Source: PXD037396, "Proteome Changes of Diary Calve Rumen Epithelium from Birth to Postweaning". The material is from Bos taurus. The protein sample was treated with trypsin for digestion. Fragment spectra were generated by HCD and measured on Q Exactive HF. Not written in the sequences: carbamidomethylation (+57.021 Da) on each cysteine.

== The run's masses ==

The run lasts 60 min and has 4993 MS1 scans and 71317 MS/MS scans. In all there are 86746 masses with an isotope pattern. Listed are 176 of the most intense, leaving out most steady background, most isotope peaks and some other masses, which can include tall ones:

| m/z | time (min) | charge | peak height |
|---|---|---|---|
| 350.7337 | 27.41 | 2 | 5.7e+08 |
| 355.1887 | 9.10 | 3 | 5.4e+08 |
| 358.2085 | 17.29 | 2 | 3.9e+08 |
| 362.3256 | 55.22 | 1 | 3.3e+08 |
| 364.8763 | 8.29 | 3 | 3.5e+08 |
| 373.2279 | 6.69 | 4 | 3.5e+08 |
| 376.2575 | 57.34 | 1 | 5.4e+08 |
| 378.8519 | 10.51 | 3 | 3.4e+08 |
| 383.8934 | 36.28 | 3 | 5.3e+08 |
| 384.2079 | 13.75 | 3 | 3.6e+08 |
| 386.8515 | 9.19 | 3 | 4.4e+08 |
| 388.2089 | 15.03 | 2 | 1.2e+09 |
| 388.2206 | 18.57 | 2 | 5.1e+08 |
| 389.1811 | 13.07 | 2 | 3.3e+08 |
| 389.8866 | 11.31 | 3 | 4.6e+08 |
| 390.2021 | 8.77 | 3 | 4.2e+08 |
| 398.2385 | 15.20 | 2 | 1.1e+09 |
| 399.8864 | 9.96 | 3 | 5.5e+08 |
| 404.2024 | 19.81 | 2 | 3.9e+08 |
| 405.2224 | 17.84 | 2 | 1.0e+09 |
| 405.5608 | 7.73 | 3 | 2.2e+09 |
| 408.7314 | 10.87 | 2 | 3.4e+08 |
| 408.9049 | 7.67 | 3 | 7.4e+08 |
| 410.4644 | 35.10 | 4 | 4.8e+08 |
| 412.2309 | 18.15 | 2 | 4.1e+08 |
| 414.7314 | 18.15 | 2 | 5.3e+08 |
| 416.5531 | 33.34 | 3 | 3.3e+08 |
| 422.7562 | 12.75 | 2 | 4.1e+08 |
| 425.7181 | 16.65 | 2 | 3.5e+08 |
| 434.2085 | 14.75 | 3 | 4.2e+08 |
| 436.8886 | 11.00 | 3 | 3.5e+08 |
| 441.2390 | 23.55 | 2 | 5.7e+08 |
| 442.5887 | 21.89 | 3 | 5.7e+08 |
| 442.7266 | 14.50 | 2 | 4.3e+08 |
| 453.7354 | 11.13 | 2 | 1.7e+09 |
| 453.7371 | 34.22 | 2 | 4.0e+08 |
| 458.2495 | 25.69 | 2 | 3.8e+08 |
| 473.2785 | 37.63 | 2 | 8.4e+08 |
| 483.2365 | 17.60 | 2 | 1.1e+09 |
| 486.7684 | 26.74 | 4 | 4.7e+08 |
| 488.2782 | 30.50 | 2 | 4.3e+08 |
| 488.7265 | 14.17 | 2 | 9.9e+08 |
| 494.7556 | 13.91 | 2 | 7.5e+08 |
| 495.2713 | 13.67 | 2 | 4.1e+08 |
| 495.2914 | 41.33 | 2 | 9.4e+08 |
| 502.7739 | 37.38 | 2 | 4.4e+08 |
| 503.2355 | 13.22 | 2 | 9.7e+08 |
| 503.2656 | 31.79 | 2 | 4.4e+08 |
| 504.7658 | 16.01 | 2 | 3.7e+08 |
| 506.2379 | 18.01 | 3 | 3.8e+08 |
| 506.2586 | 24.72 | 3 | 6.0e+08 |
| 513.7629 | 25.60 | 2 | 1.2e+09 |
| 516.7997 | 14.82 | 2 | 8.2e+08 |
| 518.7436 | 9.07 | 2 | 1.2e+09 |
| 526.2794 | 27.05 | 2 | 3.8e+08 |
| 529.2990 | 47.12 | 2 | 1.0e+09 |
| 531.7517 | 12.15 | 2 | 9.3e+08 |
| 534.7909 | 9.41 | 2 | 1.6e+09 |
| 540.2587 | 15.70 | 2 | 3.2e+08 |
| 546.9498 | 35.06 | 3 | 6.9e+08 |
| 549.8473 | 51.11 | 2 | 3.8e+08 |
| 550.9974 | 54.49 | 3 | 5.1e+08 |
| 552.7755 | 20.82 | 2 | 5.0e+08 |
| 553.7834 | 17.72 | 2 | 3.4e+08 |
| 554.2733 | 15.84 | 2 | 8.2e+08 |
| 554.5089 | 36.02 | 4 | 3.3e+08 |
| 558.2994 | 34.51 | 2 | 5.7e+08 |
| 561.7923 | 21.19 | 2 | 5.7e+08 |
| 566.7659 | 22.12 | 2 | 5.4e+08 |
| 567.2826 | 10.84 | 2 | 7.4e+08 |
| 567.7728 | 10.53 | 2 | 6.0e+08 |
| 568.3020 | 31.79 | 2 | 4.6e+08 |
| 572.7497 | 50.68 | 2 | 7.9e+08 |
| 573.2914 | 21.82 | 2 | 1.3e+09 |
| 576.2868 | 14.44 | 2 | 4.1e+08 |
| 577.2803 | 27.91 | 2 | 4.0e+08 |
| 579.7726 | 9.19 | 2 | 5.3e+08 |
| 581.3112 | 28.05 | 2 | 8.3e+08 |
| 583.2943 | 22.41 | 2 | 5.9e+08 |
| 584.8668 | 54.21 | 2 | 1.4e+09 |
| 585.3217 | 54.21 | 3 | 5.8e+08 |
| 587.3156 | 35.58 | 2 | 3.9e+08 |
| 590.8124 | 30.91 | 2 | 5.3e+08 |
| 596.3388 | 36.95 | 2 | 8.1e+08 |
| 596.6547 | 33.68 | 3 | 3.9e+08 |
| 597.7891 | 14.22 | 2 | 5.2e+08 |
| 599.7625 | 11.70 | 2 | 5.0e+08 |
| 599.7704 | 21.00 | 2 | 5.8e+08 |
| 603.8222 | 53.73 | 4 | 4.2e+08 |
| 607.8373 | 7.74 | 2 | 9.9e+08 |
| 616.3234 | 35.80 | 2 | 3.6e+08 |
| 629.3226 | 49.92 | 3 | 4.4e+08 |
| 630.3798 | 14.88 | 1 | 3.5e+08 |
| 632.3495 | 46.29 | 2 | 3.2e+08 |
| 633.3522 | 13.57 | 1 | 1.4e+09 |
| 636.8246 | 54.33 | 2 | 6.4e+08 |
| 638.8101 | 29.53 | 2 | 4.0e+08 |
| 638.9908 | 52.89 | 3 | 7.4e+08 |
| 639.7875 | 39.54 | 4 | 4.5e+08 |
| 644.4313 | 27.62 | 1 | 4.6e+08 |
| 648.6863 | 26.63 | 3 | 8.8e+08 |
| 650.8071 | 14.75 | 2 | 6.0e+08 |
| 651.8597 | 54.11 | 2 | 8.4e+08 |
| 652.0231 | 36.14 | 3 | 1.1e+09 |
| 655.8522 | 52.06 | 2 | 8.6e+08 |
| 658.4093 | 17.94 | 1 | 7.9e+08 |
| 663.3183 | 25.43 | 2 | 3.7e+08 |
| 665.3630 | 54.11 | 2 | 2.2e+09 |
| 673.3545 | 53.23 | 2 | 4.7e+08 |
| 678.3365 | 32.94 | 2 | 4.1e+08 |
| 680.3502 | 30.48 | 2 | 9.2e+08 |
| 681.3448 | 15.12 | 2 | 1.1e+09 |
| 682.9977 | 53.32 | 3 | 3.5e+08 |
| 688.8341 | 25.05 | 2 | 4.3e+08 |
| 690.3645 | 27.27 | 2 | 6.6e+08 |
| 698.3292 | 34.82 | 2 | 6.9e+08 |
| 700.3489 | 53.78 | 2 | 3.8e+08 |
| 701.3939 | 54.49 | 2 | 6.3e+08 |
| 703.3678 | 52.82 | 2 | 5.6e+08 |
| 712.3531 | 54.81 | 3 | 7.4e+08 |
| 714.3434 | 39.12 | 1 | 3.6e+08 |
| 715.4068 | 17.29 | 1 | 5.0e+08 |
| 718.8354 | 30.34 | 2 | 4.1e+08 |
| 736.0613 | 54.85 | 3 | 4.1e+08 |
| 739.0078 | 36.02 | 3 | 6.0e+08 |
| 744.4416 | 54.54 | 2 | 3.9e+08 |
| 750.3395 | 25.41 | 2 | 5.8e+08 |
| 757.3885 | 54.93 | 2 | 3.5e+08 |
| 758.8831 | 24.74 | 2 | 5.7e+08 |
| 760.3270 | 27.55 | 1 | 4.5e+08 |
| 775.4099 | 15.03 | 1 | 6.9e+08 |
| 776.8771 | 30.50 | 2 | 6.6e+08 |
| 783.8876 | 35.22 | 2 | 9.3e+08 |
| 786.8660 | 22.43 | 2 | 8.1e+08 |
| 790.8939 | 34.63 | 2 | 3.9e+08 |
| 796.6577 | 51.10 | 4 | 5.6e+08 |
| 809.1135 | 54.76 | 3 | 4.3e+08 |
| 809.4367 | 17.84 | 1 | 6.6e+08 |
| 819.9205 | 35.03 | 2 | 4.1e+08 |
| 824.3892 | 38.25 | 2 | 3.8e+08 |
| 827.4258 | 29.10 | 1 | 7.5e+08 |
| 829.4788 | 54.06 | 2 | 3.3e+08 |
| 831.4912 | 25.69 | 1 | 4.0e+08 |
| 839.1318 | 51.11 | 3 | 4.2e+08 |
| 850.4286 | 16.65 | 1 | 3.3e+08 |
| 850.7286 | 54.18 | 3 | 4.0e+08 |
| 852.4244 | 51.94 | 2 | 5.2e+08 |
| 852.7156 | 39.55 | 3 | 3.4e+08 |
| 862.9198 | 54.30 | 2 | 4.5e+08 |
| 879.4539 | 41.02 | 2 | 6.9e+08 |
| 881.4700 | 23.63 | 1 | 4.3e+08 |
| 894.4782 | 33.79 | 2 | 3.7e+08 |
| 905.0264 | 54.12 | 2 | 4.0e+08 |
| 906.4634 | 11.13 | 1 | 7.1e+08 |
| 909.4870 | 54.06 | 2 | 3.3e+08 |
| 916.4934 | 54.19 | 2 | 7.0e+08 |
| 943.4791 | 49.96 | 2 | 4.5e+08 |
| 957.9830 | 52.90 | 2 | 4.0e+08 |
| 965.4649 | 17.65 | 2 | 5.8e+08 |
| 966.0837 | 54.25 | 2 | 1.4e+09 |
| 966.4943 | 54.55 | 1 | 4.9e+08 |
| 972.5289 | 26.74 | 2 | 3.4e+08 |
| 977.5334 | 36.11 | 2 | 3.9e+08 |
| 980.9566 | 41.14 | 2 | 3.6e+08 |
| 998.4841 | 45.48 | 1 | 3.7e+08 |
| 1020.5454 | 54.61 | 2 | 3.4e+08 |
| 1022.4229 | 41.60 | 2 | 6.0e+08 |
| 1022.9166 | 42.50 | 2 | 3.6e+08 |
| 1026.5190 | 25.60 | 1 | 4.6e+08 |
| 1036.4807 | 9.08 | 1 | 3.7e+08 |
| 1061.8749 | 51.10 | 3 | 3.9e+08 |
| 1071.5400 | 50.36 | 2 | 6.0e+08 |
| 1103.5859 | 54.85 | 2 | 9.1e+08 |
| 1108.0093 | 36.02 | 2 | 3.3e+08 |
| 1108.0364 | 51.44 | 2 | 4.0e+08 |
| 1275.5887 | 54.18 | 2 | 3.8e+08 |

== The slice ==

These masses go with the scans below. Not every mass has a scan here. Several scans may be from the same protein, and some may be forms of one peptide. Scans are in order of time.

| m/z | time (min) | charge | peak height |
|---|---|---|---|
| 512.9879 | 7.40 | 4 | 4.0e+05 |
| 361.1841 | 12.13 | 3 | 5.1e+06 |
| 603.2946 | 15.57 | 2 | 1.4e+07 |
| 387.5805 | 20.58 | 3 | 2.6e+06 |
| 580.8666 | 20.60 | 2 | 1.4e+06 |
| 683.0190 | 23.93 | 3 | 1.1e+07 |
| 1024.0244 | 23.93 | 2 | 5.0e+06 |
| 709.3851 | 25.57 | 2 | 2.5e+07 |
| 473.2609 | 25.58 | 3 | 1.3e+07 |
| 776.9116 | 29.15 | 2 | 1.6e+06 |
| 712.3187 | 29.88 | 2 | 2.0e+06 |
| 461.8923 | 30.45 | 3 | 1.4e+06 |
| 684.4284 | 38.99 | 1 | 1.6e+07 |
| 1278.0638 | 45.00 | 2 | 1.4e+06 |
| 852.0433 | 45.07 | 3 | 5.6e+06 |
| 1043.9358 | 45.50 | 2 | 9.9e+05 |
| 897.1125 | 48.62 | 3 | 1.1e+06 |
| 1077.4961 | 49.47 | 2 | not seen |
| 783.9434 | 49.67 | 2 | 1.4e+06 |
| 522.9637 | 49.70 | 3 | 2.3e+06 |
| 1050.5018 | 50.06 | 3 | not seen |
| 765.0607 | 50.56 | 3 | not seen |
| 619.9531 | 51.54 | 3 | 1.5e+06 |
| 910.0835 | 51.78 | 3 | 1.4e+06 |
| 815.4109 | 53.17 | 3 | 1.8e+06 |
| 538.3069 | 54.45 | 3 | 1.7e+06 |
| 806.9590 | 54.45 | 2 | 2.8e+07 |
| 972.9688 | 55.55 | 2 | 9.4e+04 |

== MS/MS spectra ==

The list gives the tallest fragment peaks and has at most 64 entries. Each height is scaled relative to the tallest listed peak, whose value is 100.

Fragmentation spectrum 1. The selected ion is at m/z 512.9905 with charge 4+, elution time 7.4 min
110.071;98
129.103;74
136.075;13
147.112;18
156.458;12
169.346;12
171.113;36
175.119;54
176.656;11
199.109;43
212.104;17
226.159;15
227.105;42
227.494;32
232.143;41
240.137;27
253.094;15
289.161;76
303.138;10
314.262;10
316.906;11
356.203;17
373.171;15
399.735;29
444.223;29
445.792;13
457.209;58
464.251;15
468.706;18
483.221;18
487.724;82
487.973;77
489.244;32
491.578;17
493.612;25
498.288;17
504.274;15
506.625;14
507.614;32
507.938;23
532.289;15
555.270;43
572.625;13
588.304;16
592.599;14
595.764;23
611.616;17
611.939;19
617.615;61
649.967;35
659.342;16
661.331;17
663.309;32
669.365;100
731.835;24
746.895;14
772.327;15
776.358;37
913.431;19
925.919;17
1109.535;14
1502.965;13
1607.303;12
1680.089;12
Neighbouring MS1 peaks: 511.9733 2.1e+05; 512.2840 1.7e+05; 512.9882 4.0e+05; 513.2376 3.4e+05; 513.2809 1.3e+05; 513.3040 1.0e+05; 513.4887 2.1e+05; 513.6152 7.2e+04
Match: TPGETTHSEPVHDEKDNR [near certain]
From: Marker of proliferation Ki-67 (MKI67, E1BPD7)
Fragment annotation: imm(H) = 110.07 | a2 = 171.11 | y1 = 175.12 | b2 = 199.11 | y2 = 289.16 | int. DEK = 373.17 | y7++ = 457.21 | y17++++ = 487.72 | y17++++ 13C = 487.97 | y4 = 532.29 | y9++ = 555.27 | y16+++ = 617.62 | y17+++ = 649.97 | y5 = 661.33 | y11++ = 663.31 | y12++ = 731.84 | y6 = 776.36 | y16++ = 925.92 | y9 = 1109.54

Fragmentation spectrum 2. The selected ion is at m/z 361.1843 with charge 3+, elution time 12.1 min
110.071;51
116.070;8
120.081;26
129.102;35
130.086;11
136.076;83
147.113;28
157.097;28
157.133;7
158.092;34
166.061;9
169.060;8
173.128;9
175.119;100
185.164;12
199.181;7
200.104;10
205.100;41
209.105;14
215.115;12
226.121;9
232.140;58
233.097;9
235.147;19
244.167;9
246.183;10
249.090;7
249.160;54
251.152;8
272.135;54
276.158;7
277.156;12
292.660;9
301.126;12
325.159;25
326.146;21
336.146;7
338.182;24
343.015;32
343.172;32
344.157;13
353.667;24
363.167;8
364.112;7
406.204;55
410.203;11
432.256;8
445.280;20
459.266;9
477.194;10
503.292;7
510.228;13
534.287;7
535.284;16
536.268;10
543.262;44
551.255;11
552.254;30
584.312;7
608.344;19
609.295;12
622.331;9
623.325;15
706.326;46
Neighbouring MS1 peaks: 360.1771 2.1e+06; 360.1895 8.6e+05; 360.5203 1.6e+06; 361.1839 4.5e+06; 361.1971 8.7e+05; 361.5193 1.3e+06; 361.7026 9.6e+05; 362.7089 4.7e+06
Match: VYIYHGSSR [near certain]
From: Integrin alpha-3 (ITGA3, F1MMS9)
Fragment annotation: imm(H) = 110.07 | imm(Y) = 136.08 | y1-NH3 = 158.09 | y1 = 175.12 | a2 = 235.15 | y5++ = 272.14 | y6++ = 353.67 | y4 = 406.20 | y5 = 543.26 | y6 = 706.33

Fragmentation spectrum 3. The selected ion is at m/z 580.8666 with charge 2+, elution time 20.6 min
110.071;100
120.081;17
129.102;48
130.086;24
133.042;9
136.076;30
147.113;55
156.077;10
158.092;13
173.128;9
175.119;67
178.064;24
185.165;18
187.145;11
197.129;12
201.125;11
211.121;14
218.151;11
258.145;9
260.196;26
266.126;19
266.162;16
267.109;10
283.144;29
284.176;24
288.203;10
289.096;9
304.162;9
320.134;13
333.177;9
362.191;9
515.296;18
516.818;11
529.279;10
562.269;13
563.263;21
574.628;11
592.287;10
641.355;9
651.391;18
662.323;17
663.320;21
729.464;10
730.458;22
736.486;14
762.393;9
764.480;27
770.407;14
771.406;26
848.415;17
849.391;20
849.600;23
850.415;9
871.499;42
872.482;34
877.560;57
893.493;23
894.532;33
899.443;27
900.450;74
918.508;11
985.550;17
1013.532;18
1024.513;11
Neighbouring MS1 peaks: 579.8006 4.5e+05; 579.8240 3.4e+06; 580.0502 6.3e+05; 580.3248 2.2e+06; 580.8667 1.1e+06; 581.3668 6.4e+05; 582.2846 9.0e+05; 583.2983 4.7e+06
Match: ARPVINILHK [very likely]
From: Integrin alpha-3 (ITGA3, F1MMS9)
Fragment annotation: imm(H) = 110.07 | y1-H2O = 129.10 | y1-NH3 = 130.09 | y1 = 147.11 | b2-NH3 = 211.12 | y2-H2O = 266.16 | y2 = 284.18 | b6 = 651.39 | a7 = 736.49 | b7 = 764.48 | b8 = 877.56

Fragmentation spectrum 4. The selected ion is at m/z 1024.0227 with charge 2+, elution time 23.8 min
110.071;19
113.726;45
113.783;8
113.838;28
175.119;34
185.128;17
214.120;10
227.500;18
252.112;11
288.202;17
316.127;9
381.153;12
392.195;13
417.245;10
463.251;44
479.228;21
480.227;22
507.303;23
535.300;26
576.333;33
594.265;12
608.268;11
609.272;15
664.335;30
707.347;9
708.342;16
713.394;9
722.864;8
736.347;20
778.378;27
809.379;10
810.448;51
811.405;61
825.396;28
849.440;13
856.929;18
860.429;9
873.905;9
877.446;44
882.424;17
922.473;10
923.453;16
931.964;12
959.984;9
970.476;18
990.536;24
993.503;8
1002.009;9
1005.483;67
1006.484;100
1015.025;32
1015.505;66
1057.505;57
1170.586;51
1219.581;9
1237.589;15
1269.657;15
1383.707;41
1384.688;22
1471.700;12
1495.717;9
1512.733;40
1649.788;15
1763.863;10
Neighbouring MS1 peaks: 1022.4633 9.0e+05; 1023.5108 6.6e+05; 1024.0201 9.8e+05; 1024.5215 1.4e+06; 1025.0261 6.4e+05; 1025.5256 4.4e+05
Match: ALVNHENVISCPHLGASTK [near certain]
From: D-3-phosphoglycerate dehydrogenase (PHGDH, Q5EAD2)
Fragment annotation: imm(H) = 110.07 | b2 = 185.13 | int. NHE = 381.15 | y5 = 463.25 | a5 = 507.30 | b5 = 535.30 | y6 = 576.33 | b6 = 664.34 | y7 = 713.39 | b13++ = 736.35 | b7 = 778.38 | y8 = 810.45 | y15++ = 825.40 | b16++ = 856.93 | b8-NH3 = 860.43 | y16-NH3++ = 873.91 | b8 = 877.45 | y16++ = 882.42 | y17-NH3++ = 923.45 | y17++ = 931.96 | y9 = 970.48 | b9 = 990.54 | parent-H2O++ = 1015.03 | parent-NH3++ = 1015.51 | y10 = 1057.51 | y11 = 1170.59 | b11-H2O = 1219.58 | b11 = 1237.59 | y12 = 1269.66 | y13 = 1383.71 | b13 = 1471.70 | y14-NH3 = 1495.72 | y14 = 1512.73 | y15 = 1649.79 | y16 = 1763.86

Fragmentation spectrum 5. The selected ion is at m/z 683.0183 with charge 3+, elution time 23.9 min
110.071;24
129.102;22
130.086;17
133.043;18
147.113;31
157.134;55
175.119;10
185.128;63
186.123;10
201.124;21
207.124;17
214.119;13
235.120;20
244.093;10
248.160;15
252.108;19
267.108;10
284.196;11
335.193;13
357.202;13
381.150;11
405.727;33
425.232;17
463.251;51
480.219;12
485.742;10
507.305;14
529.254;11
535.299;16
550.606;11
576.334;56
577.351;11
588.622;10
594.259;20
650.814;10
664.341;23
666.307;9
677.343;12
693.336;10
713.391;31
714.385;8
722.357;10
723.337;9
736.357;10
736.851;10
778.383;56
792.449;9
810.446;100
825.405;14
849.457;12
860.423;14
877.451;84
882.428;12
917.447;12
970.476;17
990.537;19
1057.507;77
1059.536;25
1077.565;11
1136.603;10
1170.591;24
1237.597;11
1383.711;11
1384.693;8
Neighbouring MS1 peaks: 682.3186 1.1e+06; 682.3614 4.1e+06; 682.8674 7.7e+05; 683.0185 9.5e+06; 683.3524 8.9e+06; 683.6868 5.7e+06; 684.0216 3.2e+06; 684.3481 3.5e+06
Same neutral mass as scan 4, at another charge and at about the same time. Recurring here: scan 4's y7, y8, y9, y10, y11, y13, y15++ and y16++.
Match: ALVNHENVISCPHLGASTK [near certain]
From: D-3-phosphoglycerate dehydrogenase (PHGDH, Q5EAD2)
Fragment annotation: imm(H) = 110.07 | y1-H2O = 129.10 | y1-NH3 = 130.09 | imm(C(cam)) = 133.04 | y1 = 147.11 | a2 = 157.13 | b2 = 185.13 | int. VN-CO = 186.12 | int. IS = 201.12 | int. PH-CO = 207.12 | int. VN = 214.12 | int. PH = 235.12 | int. EN = 244.09 | y2 = 248.16 | int. NH = 252.11 | int. HE = 267.11 | b3 = 284.20 | y3 = 335.19 | y7++ = 357.20 | int. NHE = 381.15 | y8++ = 405.73 | y5 = 463.25 | int. VNHE = 480.22 | y9++ = 485.74 | a5 = 507.31 | y10++ = 529.25 | b5 = 535.30 | y6 = 576.33 | y16+++ = 588.62 | b6 = 664.34 | parent-NH3+++ = 677.34 | y7 = 713.39 | b13++ = 736.36 | b7 = 778.38 | y8 = 810.45 | y15++ = 825.41 | a8 = 849.46 | b8-NH3 = 860.42 | b8 = 877.45 | y16++ = 882.43 | y9 = 970.48 | b9 = 990.54 | y10 = 1057.51 | b10 = 1077.57 | y11 = 1170.59 | b11 = 1237.60 | y13 = 1383.71

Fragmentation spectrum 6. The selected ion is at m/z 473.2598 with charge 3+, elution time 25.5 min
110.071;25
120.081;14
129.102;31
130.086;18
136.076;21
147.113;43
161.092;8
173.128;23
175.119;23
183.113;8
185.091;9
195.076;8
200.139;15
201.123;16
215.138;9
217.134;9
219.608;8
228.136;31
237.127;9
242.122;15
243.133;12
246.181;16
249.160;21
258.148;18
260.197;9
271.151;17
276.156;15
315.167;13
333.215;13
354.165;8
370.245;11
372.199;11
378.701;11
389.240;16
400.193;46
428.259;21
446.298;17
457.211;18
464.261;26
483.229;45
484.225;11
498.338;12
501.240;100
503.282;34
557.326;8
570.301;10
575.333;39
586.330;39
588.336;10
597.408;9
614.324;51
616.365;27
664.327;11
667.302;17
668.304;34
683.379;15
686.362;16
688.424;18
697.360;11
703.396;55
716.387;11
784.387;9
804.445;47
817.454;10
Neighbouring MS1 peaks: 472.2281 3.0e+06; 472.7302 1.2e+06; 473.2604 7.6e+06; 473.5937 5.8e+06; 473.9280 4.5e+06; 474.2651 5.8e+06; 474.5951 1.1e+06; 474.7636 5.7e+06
Match: RNETLTSLNLEK [near certain]
From: Protein FAM162A (FAM162A, Q2NKR7)
Fragment annotation: y1-H2O = 129.10 | y1-NH3 = 130.09 | y1 = 147.11 | int. SL-CO = 173.13 | int. SL-H2O = 183.11 | int. LN-CO = 200.14 | int. SL = 201.12 | int. TL = 215.14 | int. LN = 228.14 | b4-H2O++ = 242.12 | int. LE = 243.13 | y2-H2O = 258.15 | b2 = 271.15 | y2 = 276.16 | int. SLN = 315.17 | a3 = 372.20 | y3 = 389.24 | b3 = 400.19 | b4-H2O = 483.23 | b4 = 501.24 | y4 = 503.28 | a5 = 586.33 | b5 = 614.32 | y5 = 616.37 | b6-H2O = 697.36 | y6 = 703.40 | b7-H2O = 784.39 | y7 = 804.45

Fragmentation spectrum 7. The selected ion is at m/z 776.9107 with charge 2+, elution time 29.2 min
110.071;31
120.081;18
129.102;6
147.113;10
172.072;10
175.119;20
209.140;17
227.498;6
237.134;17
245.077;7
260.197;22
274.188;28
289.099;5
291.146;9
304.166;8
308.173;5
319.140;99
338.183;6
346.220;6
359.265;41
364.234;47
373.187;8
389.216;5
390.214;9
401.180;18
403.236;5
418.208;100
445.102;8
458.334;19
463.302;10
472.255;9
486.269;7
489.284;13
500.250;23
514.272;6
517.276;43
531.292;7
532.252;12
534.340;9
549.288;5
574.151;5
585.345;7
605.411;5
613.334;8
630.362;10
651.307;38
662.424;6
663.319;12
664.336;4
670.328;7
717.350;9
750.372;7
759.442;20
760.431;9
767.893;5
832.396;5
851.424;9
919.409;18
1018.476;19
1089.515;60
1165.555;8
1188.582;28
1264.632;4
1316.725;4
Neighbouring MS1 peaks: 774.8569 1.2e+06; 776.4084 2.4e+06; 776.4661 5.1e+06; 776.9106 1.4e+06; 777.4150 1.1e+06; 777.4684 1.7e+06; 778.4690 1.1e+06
Match: LLHVAVSDVNDDVR isolated at M+1 [very likely]
From: 26S proteasome non-ATPase regulatory subunit 1 (PSMD1, A0AAA9TQK0)
Fragment annotation: imm(H) = 110.07 | y1 = 175.12 | y2 = 274.19 | int. HVA = 308.17 | b3-H2O = 346.22 | b3 = 364.23 | y3 = 389.22 | b4 = 463.30 | b5 = 534.34 | y12++ = 663.32 | y6 = 717.35 | parent-NH3++ = 767.89 | y8 = 919.41 | y9 = 1018.48 | y10 = 1089.52 | y11 = 1188.58

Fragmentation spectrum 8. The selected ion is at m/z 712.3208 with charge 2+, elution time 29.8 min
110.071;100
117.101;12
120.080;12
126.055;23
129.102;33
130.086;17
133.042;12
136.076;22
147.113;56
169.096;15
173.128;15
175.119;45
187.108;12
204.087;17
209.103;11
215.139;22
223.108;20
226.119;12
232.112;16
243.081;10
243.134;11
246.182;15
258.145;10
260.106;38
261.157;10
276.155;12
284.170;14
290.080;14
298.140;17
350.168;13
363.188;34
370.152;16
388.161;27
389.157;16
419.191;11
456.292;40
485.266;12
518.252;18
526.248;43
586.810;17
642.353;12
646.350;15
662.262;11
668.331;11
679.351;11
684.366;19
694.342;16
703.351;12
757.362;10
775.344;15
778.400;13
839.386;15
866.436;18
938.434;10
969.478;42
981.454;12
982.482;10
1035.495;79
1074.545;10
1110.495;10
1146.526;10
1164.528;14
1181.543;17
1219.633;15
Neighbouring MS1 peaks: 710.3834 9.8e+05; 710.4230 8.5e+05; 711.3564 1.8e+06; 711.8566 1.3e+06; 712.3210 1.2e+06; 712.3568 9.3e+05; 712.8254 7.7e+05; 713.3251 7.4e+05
Match: VCEPCFEQLNK [near certain]
From: Hepatocyte growth factor-regulated tyrosine kinase substrate (HGS, Q0V8S0)
Fragment annotation: imm(F) = 120.08 | y1-H2O = 129.10 | y1-NH3 = 130.09 | imm(C(cam)) = 133.04 | y1 = 147.11 | a2 = 232.11 | b2 = 260.11 | y2 = 261.16 | y4-NH3 = 485.27 | y8++ = 518.25 | int. PCFEQ = 662.26 | int. PCFEQL = 775.34 | y6 = 778.40 | y7 = 938.43 | y8 = 1035.50 | y9-H2O = 1146.53 | y9 = 1164.53

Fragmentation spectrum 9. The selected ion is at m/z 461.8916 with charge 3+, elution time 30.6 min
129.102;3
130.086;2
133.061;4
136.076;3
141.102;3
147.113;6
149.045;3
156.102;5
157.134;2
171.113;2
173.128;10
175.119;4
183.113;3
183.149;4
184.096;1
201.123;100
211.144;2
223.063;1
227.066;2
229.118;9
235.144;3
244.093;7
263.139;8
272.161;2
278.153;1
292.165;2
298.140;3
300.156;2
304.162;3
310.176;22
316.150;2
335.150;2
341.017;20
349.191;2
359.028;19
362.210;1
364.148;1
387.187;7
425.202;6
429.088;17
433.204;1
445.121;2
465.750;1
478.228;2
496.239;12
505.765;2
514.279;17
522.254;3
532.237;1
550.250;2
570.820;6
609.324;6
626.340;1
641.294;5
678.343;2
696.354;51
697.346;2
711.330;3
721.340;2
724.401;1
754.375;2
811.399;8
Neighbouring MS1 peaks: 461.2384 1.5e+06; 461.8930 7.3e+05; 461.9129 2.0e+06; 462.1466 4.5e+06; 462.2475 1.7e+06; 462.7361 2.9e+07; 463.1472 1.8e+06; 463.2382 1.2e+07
Match: unknown

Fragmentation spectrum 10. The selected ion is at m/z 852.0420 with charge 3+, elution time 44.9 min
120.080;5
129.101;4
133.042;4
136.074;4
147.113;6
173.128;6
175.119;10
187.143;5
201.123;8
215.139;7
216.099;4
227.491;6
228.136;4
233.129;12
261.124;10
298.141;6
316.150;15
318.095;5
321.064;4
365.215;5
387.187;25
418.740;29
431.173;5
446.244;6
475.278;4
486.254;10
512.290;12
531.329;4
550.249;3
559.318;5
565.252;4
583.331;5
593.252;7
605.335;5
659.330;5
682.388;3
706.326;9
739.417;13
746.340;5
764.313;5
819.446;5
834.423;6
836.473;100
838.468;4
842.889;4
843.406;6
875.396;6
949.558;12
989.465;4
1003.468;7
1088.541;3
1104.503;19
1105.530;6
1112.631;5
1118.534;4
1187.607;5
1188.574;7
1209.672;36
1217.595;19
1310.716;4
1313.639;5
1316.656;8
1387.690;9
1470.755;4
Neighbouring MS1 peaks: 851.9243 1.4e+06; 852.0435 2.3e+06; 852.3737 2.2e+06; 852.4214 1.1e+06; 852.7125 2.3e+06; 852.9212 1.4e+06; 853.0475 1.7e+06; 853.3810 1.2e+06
Match: ISDDFGECCCTPYLPGGLHSLR [near certain]
From: Cornifelin (CNFN, Q0VBW2)
Fragment annotation: imm(F) = 120.08 | imm(C(cam)) = 133.04 | imm(Y) = 136.07 | a2 = 173.13 | y1 = 175.12 | b2 = 201.12 | int. GGL = 228.14 | int. PY-CO = 233.13 | int. PY = 261.12 | b3-H2O = 298.14 | b3 = 316.15 | int. SDD = 318.10 | y8++ = 418.74 | b4 = 431.17 | y9++ = 475.28 | y4 = 512.29 | y11++ = 605.34 | y6 = 682.39 | y7 = 739.42 | b7 = 764.31 | y8-NH3 = 819.45 | y8 = 836.47 | y9 = 949.56 | y10 = 1112.63 | y11 = 1209.67 | y12 = 1310.72 | y13 = 1470.76

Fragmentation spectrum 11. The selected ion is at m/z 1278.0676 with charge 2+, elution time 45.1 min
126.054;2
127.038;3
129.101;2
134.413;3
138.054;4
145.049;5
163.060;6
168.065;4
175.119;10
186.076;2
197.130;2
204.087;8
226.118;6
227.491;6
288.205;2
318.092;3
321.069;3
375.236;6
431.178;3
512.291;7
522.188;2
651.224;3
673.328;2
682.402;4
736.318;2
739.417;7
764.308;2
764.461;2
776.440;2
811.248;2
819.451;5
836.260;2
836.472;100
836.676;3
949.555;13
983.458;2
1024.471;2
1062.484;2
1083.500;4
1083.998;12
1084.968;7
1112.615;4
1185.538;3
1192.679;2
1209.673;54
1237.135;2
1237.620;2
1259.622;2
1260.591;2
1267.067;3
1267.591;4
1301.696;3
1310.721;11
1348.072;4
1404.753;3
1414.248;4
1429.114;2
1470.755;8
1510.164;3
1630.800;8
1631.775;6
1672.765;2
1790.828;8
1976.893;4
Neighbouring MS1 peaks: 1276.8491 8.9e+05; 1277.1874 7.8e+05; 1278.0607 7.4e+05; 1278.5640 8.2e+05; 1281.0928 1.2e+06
Match: ISDDFGECCCTPYLPGGLHSLR isolated at M+1 [near certain]
From: Cornifelin (CNFN, Q0VBW2)
Fragment annotation: y1 = 175.12 | y2 = 288.21 | int. SDD = 318.09 | int. CC = 321.07 | y3 = 375.24 | b4 = 431.18 | y4 = 512.29 | y6 = 682.40 | a7 = 736.32 | y7 = 739.42 | b7 = 764.31 | y8-NH3 = 819.45 | y8 = 836.47 | y9 = 949.56 | y18++ = 1062.48 | y10 = 1112.62 | y11 = 1209.67 | y12 = 1310.72 | y13 = 1470.76 | y14 = 1630.80 | y15 = 1790.83 | y17 = 1976.89

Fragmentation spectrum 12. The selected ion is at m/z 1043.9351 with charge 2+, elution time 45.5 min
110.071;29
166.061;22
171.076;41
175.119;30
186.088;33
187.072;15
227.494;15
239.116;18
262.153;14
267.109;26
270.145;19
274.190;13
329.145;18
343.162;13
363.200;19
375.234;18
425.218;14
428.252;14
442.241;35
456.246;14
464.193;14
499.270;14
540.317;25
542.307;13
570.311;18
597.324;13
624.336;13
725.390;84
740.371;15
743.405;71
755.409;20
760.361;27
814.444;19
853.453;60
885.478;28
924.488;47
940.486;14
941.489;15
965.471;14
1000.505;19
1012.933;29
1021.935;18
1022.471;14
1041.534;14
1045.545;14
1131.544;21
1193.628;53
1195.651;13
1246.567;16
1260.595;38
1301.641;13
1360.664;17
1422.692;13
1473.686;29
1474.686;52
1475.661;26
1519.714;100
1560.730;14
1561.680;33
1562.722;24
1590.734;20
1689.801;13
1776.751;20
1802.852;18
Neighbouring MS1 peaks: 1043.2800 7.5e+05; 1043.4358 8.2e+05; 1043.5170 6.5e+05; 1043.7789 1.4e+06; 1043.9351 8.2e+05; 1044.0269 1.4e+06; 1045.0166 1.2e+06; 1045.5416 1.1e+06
Match: no confident match
Some peaks fit a peptide that may have been co-isolated: GQVGGDVNVEMDAAPGVDLSR (2+), giving y1 = 175.12 | b2 = 186.09 | y2 = 262.15 | y3 = 375.23 | y7 = 743.41 | y8 = 814.44 | y9 = 885.48 | y10 = 1000.51 | y11 = 1131.54 | y12 = 1260.60

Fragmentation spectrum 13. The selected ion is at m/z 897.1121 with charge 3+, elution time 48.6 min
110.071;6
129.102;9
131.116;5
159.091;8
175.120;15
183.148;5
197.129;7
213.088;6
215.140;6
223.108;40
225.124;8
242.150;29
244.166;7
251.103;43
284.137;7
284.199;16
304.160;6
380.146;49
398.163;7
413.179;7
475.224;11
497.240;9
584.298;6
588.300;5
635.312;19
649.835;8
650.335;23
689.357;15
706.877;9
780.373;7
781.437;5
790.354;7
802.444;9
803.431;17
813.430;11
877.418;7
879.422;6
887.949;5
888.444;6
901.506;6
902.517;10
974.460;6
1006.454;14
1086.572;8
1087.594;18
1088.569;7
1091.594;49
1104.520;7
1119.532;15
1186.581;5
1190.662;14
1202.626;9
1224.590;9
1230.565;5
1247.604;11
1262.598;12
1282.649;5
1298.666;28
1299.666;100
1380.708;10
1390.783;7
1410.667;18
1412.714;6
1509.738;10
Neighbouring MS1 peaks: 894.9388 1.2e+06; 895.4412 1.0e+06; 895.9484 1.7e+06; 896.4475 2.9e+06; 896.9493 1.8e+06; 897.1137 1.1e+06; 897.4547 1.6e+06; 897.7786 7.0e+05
Match: LQIQCVVEDDKVGTDQLEEEITK [toss-up]
From: Elongation factor 1-delta (EEF1D, A5D989), if the peptide is right
Fragment annotation: y1-H2O = 129.10 | b2-NH3 = 225.12 | b2 = 242.15 | y17++ = 974.46 | y9 = 1104.52 | y21++ = 1224.59 | y11 = 1262.60 | b12-NH3 = 1410.67

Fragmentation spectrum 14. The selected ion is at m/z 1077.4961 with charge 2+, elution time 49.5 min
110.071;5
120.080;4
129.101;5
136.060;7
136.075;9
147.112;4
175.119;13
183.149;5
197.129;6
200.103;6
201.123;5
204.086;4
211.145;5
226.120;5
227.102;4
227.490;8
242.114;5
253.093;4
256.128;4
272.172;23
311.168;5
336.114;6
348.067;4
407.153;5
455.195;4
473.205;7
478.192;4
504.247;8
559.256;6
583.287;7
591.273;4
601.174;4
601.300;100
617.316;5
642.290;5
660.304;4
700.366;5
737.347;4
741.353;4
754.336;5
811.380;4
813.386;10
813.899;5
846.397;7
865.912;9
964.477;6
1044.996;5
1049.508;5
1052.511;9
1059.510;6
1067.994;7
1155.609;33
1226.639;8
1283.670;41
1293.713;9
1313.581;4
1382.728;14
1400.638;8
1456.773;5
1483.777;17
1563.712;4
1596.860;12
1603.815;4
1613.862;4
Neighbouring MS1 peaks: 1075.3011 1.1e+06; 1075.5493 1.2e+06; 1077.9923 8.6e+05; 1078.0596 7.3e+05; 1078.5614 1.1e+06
Match: AAGYDLYSAYDYTVPPMEK [near certain]
From: Deoxyuridine 5'-triphosphate nucleotidohydrolase (DUT, A0A3Q1MT44)
Fragment annotation: y1-H2O = 129.10 | imm(Y) = 136.08 | y1 = 147.11 | b3 = 200.10 | int. AGYD = 407.15 | int. PPME = 455.20 | b5 = 478.19 | y4 = 504.25 | y5-H2O = 583.29 | b6 = 591.27 | y5 = 601.30 | y6 = 700.37 | b7 = 754.34 | y8 = 964.48 | y12 = 1400.64 | y13 = 1563.71
Likely also present: IMDQALTVGAPVIGLNDSGGAR (2+), giving y1 = 175.12 | b5 = 559.26 | y12 = 1155.61 | y13 = 1226.64 | y14 = 1283.67 | y15 = 1382.73 | y16 = 1483.78 | y17 = 1596.86

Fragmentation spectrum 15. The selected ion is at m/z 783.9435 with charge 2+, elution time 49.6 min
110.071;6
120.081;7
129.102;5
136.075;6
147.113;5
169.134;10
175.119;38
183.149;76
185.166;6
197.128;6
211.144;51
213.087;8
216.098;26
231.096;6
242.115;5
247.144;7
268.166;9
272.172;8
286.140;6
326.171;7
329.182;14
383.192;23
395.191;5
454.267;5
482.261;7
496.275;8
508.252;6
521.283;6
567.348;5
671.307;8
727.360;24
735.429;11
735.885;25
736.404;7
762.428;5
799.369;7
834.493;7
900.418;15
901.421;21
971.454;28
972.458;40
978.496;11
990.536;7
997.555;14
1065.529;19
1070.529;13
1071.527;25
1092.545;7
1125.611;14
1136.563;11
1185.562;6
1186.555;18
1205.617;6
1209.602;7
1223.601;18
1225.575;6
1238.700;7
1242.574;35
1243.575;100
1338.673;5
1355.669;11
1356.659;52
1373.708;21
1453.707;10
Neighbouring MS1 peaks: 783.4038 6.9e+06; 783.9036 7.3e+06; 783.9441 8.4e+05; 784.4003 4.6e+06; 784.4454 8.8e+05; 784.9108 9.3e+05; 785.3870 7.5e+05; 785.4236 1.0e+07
Match: SQLLQYVHNLVPR [near certain]
From: DNA replication licensing factor MCM4 (MCM4, A0AAA9S1P6)
Fragment annotation: imm(H) = 110.07 | imm(Y) = 136.08 | y1 = 175.12 | b2 = 216.10 | y2 = 272.17 | b3 = 329.18 | y6 = 735.43 | y7 = 834.49 | y8 = 997.56 | y9 = 1125.61 | y10 = 1238.70

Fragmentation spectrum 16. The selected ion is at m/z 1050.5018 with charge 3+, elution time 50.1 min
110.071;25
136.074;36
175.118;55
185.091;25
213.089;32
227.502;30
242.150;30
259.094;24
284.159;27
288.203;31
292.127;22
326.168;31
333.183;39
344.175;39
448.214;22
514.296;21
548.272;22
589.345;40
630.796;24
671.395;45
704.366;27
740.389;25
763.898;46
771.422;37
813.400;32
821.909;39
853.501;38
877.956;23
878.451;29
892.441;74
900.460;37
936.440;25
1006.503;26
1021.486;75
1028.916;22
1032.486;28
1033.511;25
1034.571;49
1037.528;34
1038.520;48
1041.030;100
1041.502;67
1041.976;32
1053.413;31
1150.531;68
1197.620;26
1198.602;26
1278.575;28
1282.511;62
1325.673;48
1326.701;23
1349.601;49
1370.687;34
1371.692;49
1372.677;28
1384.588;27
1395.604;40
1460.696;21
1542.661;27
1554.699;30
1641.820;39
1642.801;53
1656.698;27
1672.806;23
Match: LAHHLVSLYYQSEEEAQEEGMDMAVLR isolated at M+1 [very likely] or LAHHLVSLYYQ(deam)SEEEAQEEGMDMAVLR [long shot]
From: DNA replication licensing factor MCM4 (MCM4, A0AAA9S1P6)
Fragment annotation under the best match: imm(H) = 110.07 | imm(Y) = 136.07 | y1 = 175.12 | y2 = 288.20 | y6-NH3++ = 344.18 | y5 = 589.35 | y11-H2O++ = 630.80 | b6 = 671.40 | y6 = 704.37 | b8-H2O = 853.50 | y8 = 892.44 | y9 = 1021.49 | b9 = 1034.57 | y10 = 1150.53 | b10 = 1197.62 | y11 = 1278.58 | b11 = 1325.67 | y12 = 1349.60

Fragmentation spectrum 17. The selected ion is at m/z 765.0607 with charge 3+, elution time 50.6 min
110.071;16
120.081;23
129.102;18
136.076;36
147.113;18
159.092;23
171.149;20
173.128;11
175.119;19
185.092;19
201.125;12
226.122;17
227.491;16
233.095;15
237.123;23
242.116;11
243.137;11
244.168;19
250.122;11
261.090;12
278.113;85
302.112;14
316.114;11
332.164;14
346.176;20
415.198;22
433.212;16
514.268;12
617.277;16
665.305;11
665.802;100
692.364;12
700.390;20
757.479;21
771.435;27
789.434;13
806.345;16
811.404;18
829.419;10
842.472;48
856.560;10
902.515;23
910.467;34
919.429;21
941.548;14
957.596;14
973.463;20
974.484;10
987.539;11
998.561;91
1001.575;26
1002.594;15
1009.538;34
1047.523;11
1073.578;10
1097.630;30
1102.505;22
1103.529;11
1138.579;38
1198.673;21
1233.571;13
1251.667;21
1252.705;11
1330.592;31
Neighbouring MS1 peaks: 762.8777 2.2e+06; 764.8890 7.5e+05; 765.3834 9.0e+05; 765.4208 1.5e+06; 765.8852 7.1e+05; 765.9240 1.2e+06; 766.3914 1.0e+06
Match: TYFAHDALQQCTVGDIVLLK isolated at M+1 [likely]
From: Small ribosomal subunit protein uS17m (MRPS17, P82916), if the peptide is right
Fragment annotation: imm(H) = 110.07 | imm(F) = 120.08 | y1-H2O = 129.10 | imm(Y) = 136.08 | y1 = 147.11 | a2 = 237.12 | y7 = 757.48 | b7 = 806.35 | b8 = 919.43 | y9 = 957.60

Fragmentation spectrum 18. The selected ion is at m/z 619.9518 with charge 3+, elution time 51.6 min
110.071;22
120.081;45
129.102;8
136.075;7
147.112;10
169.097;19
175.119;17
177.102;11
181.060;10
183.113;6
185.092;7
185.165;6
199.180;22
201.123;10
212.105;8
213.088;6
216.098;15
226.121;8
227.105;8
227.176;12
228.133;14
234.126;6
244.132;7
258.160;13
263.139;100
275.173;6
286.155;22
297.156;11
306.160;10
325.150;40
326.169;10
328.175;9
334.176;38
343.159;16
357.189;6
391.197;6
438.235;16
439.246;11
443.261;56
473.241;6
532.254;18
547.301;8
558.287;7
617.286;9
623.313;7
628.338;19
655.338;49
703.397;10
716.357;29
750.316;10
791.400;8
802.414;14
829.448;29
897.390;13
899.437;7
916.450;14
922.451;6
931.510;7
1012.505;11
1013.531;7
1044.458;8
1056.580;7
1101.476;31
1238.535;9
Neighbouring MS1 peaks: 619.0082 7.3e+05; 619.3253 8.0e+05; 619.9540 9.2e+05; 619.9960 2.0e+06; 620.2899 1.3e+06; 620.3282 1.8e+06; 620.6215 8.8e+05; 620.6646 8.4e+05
Match: SQSAVFHGFFSMPEMR [near certain]
From: Integrin alpha-3 (ITGA3, F1MMS9)
Fragment annotation: imm(H) = 110.07 | imm(F) = 120.08 | y1 = 175.12 | b2 = 216.10 | y2 = 306.16 | b5 = 473.24 | y4 = 532.25 | y6 = 750.32 | y7 = 897.39 | y8 = 1044.46 | y9 = 1101.48 | y10 = 1238.54
Likely also present: DKFPEVIINFPDPAQK (3+), giving y1 = 147.11 | b3 = 391.20 | y4 = 443.26 | y5 = 558.29 | b5 = 617.29 | y6 = 655.34 | b6 = 716.36 | b7 = 829.45 | y8 = 916.45

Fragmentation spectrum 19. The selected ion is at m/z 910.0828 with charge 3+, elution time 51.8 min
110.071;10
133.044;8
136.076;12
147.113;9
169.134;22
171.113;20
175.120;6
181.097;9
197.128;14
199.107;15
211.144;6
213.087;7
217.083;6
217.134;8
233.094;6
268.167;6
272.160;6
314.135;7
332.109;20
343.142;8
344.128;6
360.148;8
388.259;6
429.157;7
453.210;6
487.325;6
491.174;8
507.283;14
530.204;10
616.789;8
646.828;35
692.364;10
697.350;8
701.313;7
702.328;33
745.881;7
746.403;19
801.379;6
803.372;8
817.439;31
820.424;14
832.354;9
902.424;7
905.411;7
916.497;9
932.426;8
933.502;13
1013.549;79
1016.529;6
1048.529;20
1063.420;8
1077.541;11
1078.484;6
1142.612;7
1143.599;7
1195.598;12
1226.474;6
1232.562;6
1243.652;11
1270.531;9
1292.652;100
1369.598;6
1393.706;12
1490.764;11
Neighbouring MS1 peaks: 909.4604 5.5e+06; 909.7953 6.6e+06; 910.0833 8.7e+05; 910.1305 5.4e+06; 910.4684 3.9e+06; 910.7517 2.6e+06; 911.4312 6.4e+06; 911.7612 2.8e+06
Match: MTEEPLMCAYCVTEPVAGSDVAGIK [near certain]
From: Medium-chain specific acyl-CoA dehydrogenase, mitochondrial (ACADM, Q3SZB4)
Fragment annotation: imm(C(cam)) = 133.04 | imm(Y) = 136.08 | y1 = 147.11 | b2 = 233.09 | int. PVA = 268.17 | b3-H2O = 344.13 | y4 = 388.26 | y5 = 487.33 | b4 = 491.17 | y11++ = 507.28 | b6 = 701.31 | y8 = 746.40 | y9 = 817.44 | b7 = 832.35 | y10 = 916.50 | y11 = 1013.55 | b9 = 1063.42 | y12 = 1142.61 | b10 = 1226.47 | y13 = 1243.65

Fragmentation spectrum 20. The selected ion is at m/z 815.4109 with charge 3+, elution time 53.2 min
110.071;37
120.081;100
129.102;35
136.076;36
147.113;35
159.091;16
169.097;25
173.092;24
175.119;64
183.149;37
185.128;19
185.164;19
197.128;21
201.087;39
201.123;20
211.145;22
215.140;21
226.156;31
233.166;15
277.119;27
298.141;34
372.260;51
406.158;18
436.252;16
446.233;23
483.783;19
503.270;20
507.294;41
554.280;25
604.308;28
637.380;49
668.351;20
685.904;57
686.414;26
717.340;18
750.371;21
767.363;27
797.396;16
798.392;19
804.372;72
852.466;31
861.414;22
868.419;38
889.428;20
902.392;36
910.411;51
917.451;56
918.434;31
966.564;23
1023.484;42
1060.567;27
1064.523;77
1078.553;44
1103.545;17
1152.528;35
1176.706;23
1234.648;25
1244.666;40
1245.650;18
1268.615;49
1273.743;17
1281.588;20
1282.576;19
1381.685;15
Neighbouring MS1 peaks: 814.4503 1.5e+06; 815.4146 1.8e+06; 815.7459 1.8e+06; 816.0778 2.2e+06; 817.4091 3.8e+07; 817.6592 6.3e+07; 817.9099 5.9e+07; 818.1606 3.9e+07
Match: APPAAVPLDLDMSSPLTYGTPSSR isolated at M+1 [very likely]
From: DNA replication licensing factor MCM4 (MCM4, A0AAA9S1P6)
Fragment annotation: imm(Y) = 136.08 | b2 = 169.10 | y1 = 175.12 | y4 = 446.23 | b6 = 507.29 | y6 = 604.31 | y7 = 767.36 | y15-H2O++ = 797.40 | y8 = 868.42 | b11 = 1060.57 | y10 = 1078.55

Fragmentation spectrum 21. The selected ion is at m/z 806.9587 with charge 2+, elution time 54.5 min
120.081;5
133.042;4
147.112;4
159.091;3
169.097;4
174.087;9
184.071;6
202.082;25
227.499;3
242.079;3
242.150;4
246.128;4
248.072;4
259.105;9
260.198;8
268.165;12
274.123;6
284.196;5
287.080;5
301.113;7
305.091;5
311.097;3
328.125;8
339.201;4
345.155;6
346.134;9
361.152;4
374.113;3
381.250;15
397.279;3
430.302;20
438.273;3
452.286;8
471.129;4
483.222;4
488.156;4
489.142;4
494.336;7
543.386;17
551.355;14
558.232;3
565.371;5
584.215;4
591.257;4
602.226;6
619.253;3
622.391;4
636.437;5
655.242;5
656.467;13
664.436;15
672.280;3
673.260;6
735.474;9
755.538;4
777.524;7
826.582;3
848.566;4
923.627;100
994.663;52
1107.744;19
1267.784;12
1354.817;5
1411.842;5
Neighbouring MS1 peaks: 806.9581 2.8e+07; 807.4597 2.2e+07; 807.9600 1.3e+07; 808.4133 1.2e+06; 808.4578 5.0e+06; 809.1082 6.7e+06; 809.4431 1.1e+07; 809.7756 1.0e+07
Match: NSGSCLAPAVIIGLLK [near certain]
From: D-3-phosphoglycerate dehydrogenase (PHGDH, Q5EAD2)
Fragment annotation: imm(C(cam)) = 133.04 | y1 = 147.11 | int. AP = 169.10 | a2 = 174.09 | b2-H2O = 184.07 | b2 = 202.08 | b3-NH3 = 242.08 | int. CL-CO = 246.13 | int. SC = 248.07 | b3 = 259.11 | y2 = 260.20 | int. PAV = 268.17 | int. CL = 274.12 | int. AVI = 284.20 | int. GSC-H2O = 287.08 | int. GSC = 305.09 | b4-H2O = 328.13 | int. APAV = 339.20 | b4 = 346.13 | int. SCL = 361.15 | int. PAVI = 381.25 | int. AVII = 397.28 | y4 = 430.30 | b5-H2O = 488.16 | b5-NH3 = 489.14 | int. PAVII = 494.34 | y5 = 543.39 | int. PAVIIG = 551.36 | a6 = 591.26 | b6-NH3 = 602.23 | b6 = 619.25 | y6 = 656.47 | b7-H2O = 672.28 | b7-NH3 = 673.26 | y7 = 755.54 | y8 = 826.58 | y9 = 923.63 | y10 = 994.66 | y11 = 1107.74 | y12 = 1267.78 | y13 = 1354.82 | y14 = 1411.84

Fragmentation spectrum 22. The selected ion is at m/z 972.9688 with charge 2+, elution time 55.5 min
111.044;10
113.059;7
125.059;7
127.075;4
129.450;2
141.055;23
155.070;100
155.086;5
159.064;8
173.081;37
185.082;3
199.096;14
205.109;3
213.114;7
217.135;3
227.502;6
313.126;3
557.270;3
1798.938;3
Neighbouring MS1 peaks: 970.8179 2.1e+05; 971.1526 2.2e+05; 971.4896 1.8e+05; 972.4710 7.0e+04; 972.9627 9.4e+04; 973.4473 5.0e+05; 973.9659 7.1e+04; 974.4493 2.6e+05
Match: none found

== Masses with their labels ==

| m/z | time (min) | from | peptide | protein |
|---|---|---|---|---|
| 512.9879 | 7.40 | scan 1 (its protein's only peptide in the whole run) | TPGETTHSEPVHDEKDNR | MKI67 (rests on one peptide) |
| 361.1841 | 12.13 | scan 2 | VYIYHGSSR | ITGA3 |
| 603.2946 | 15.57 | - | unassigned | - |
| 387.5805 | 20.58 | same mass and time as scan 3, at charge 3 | ARPVINILHK | ITGA3 |
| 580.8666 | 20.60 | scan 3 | ARPVINILHK | ITGA3 |
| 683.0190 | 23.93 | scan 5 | ALVNHENVISCPHLGASTK | PHGDH |
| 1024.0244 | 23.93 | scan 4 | ALVNHENVISCPHLGASTK | PHGDH |
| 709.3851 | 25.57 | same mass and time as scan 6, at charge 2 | RNETLTSLNLEK | FAM162A |
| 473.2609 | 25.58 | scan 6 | RNETLTSLNLEK | FAM162A |
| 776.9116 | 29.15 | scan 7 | LLHVAVSDVNDDVR isolated at M+1 | PSMD1 |
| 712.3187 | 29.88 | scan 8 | VCEPCFEQLNK | HGS |
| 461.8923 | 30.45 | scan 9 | unassigned | - |
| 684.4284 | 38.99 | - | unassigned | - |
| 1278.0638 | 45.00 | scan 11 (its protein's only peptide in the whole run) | ISDDFGECCCTPYLPGGLHSLR isolated at M+1 | CNFN (rests on one peptide) |
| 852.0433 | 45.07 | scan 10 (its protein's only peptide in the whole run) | ISDDFGECCCTPYLPGGLHSLR | CNFN (rests on one peptide) |
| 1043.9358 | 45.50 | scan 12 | unassigned | - |
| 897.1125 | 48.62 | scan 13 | LQIQCVVEDDKVGTDQLEEEITK (uncertain) | EEF1D, if the peptide is right |
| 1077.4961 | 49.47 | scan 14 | AAGYDLYSAYDYTVPPMEK | DUT |
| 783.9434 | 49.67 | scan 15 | SQLLQYVHNLVPR | MCM4 |
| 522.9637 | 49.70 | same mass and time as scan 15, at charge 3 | SQLLQYVHNLVPR | MCM4 |
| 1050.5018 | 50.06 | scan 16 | LAHHLVSLYYQSEEEAQEEGMDMAVLR isolated at M+1 | MCM4 |
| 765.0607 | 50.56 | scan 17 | TYFAHDALQQCTVGDIVLLK isolated at M+1 (uncertain) | MRPS17, if the peptide is right |
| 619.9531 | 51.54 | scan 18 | SQSAVFHGFFSMPEMR | ITGA3 |
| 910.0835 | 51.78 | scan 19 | MTEEPLMCAYCVTEPVAGSDVAGIK | ACADM |
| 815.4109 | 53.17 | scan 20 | APPAAVPLDLDMSSPLTYGTPSSR isolated at M+1 | MCM4 |
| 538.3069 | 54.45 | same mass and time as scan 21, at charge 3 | NSGSCLAPAVIIGLLK | PHGDH |
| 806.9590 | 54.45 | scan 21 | NSGSCLAPAVIIGLLK | PHGDH |
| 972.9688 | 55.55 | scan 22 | unassigned | - |

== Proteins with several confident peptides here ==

- Scans 2, 3 and 18: 3 peptides of Integrin alpha-3 (ITGA3, F1MMS9). These scans cover residues 398-406, 461-470 and 533-548 of its 1050 residues.
- Scans 4, 5 and 21: 2 peptides of D-3-phosphoglycerate dehydrogenase (PHGDH, Q5EAD2). These scans cover residues 271-289 and 365-380 of its 533 residues.
- Scans 15, 16 and 20: 3 peptides of DNA replication licensing factor MCM4 (MCM4, A0AAA9S1P6). These scans cover residues 97-120, 539-551 and 684-710 of its 885 residues.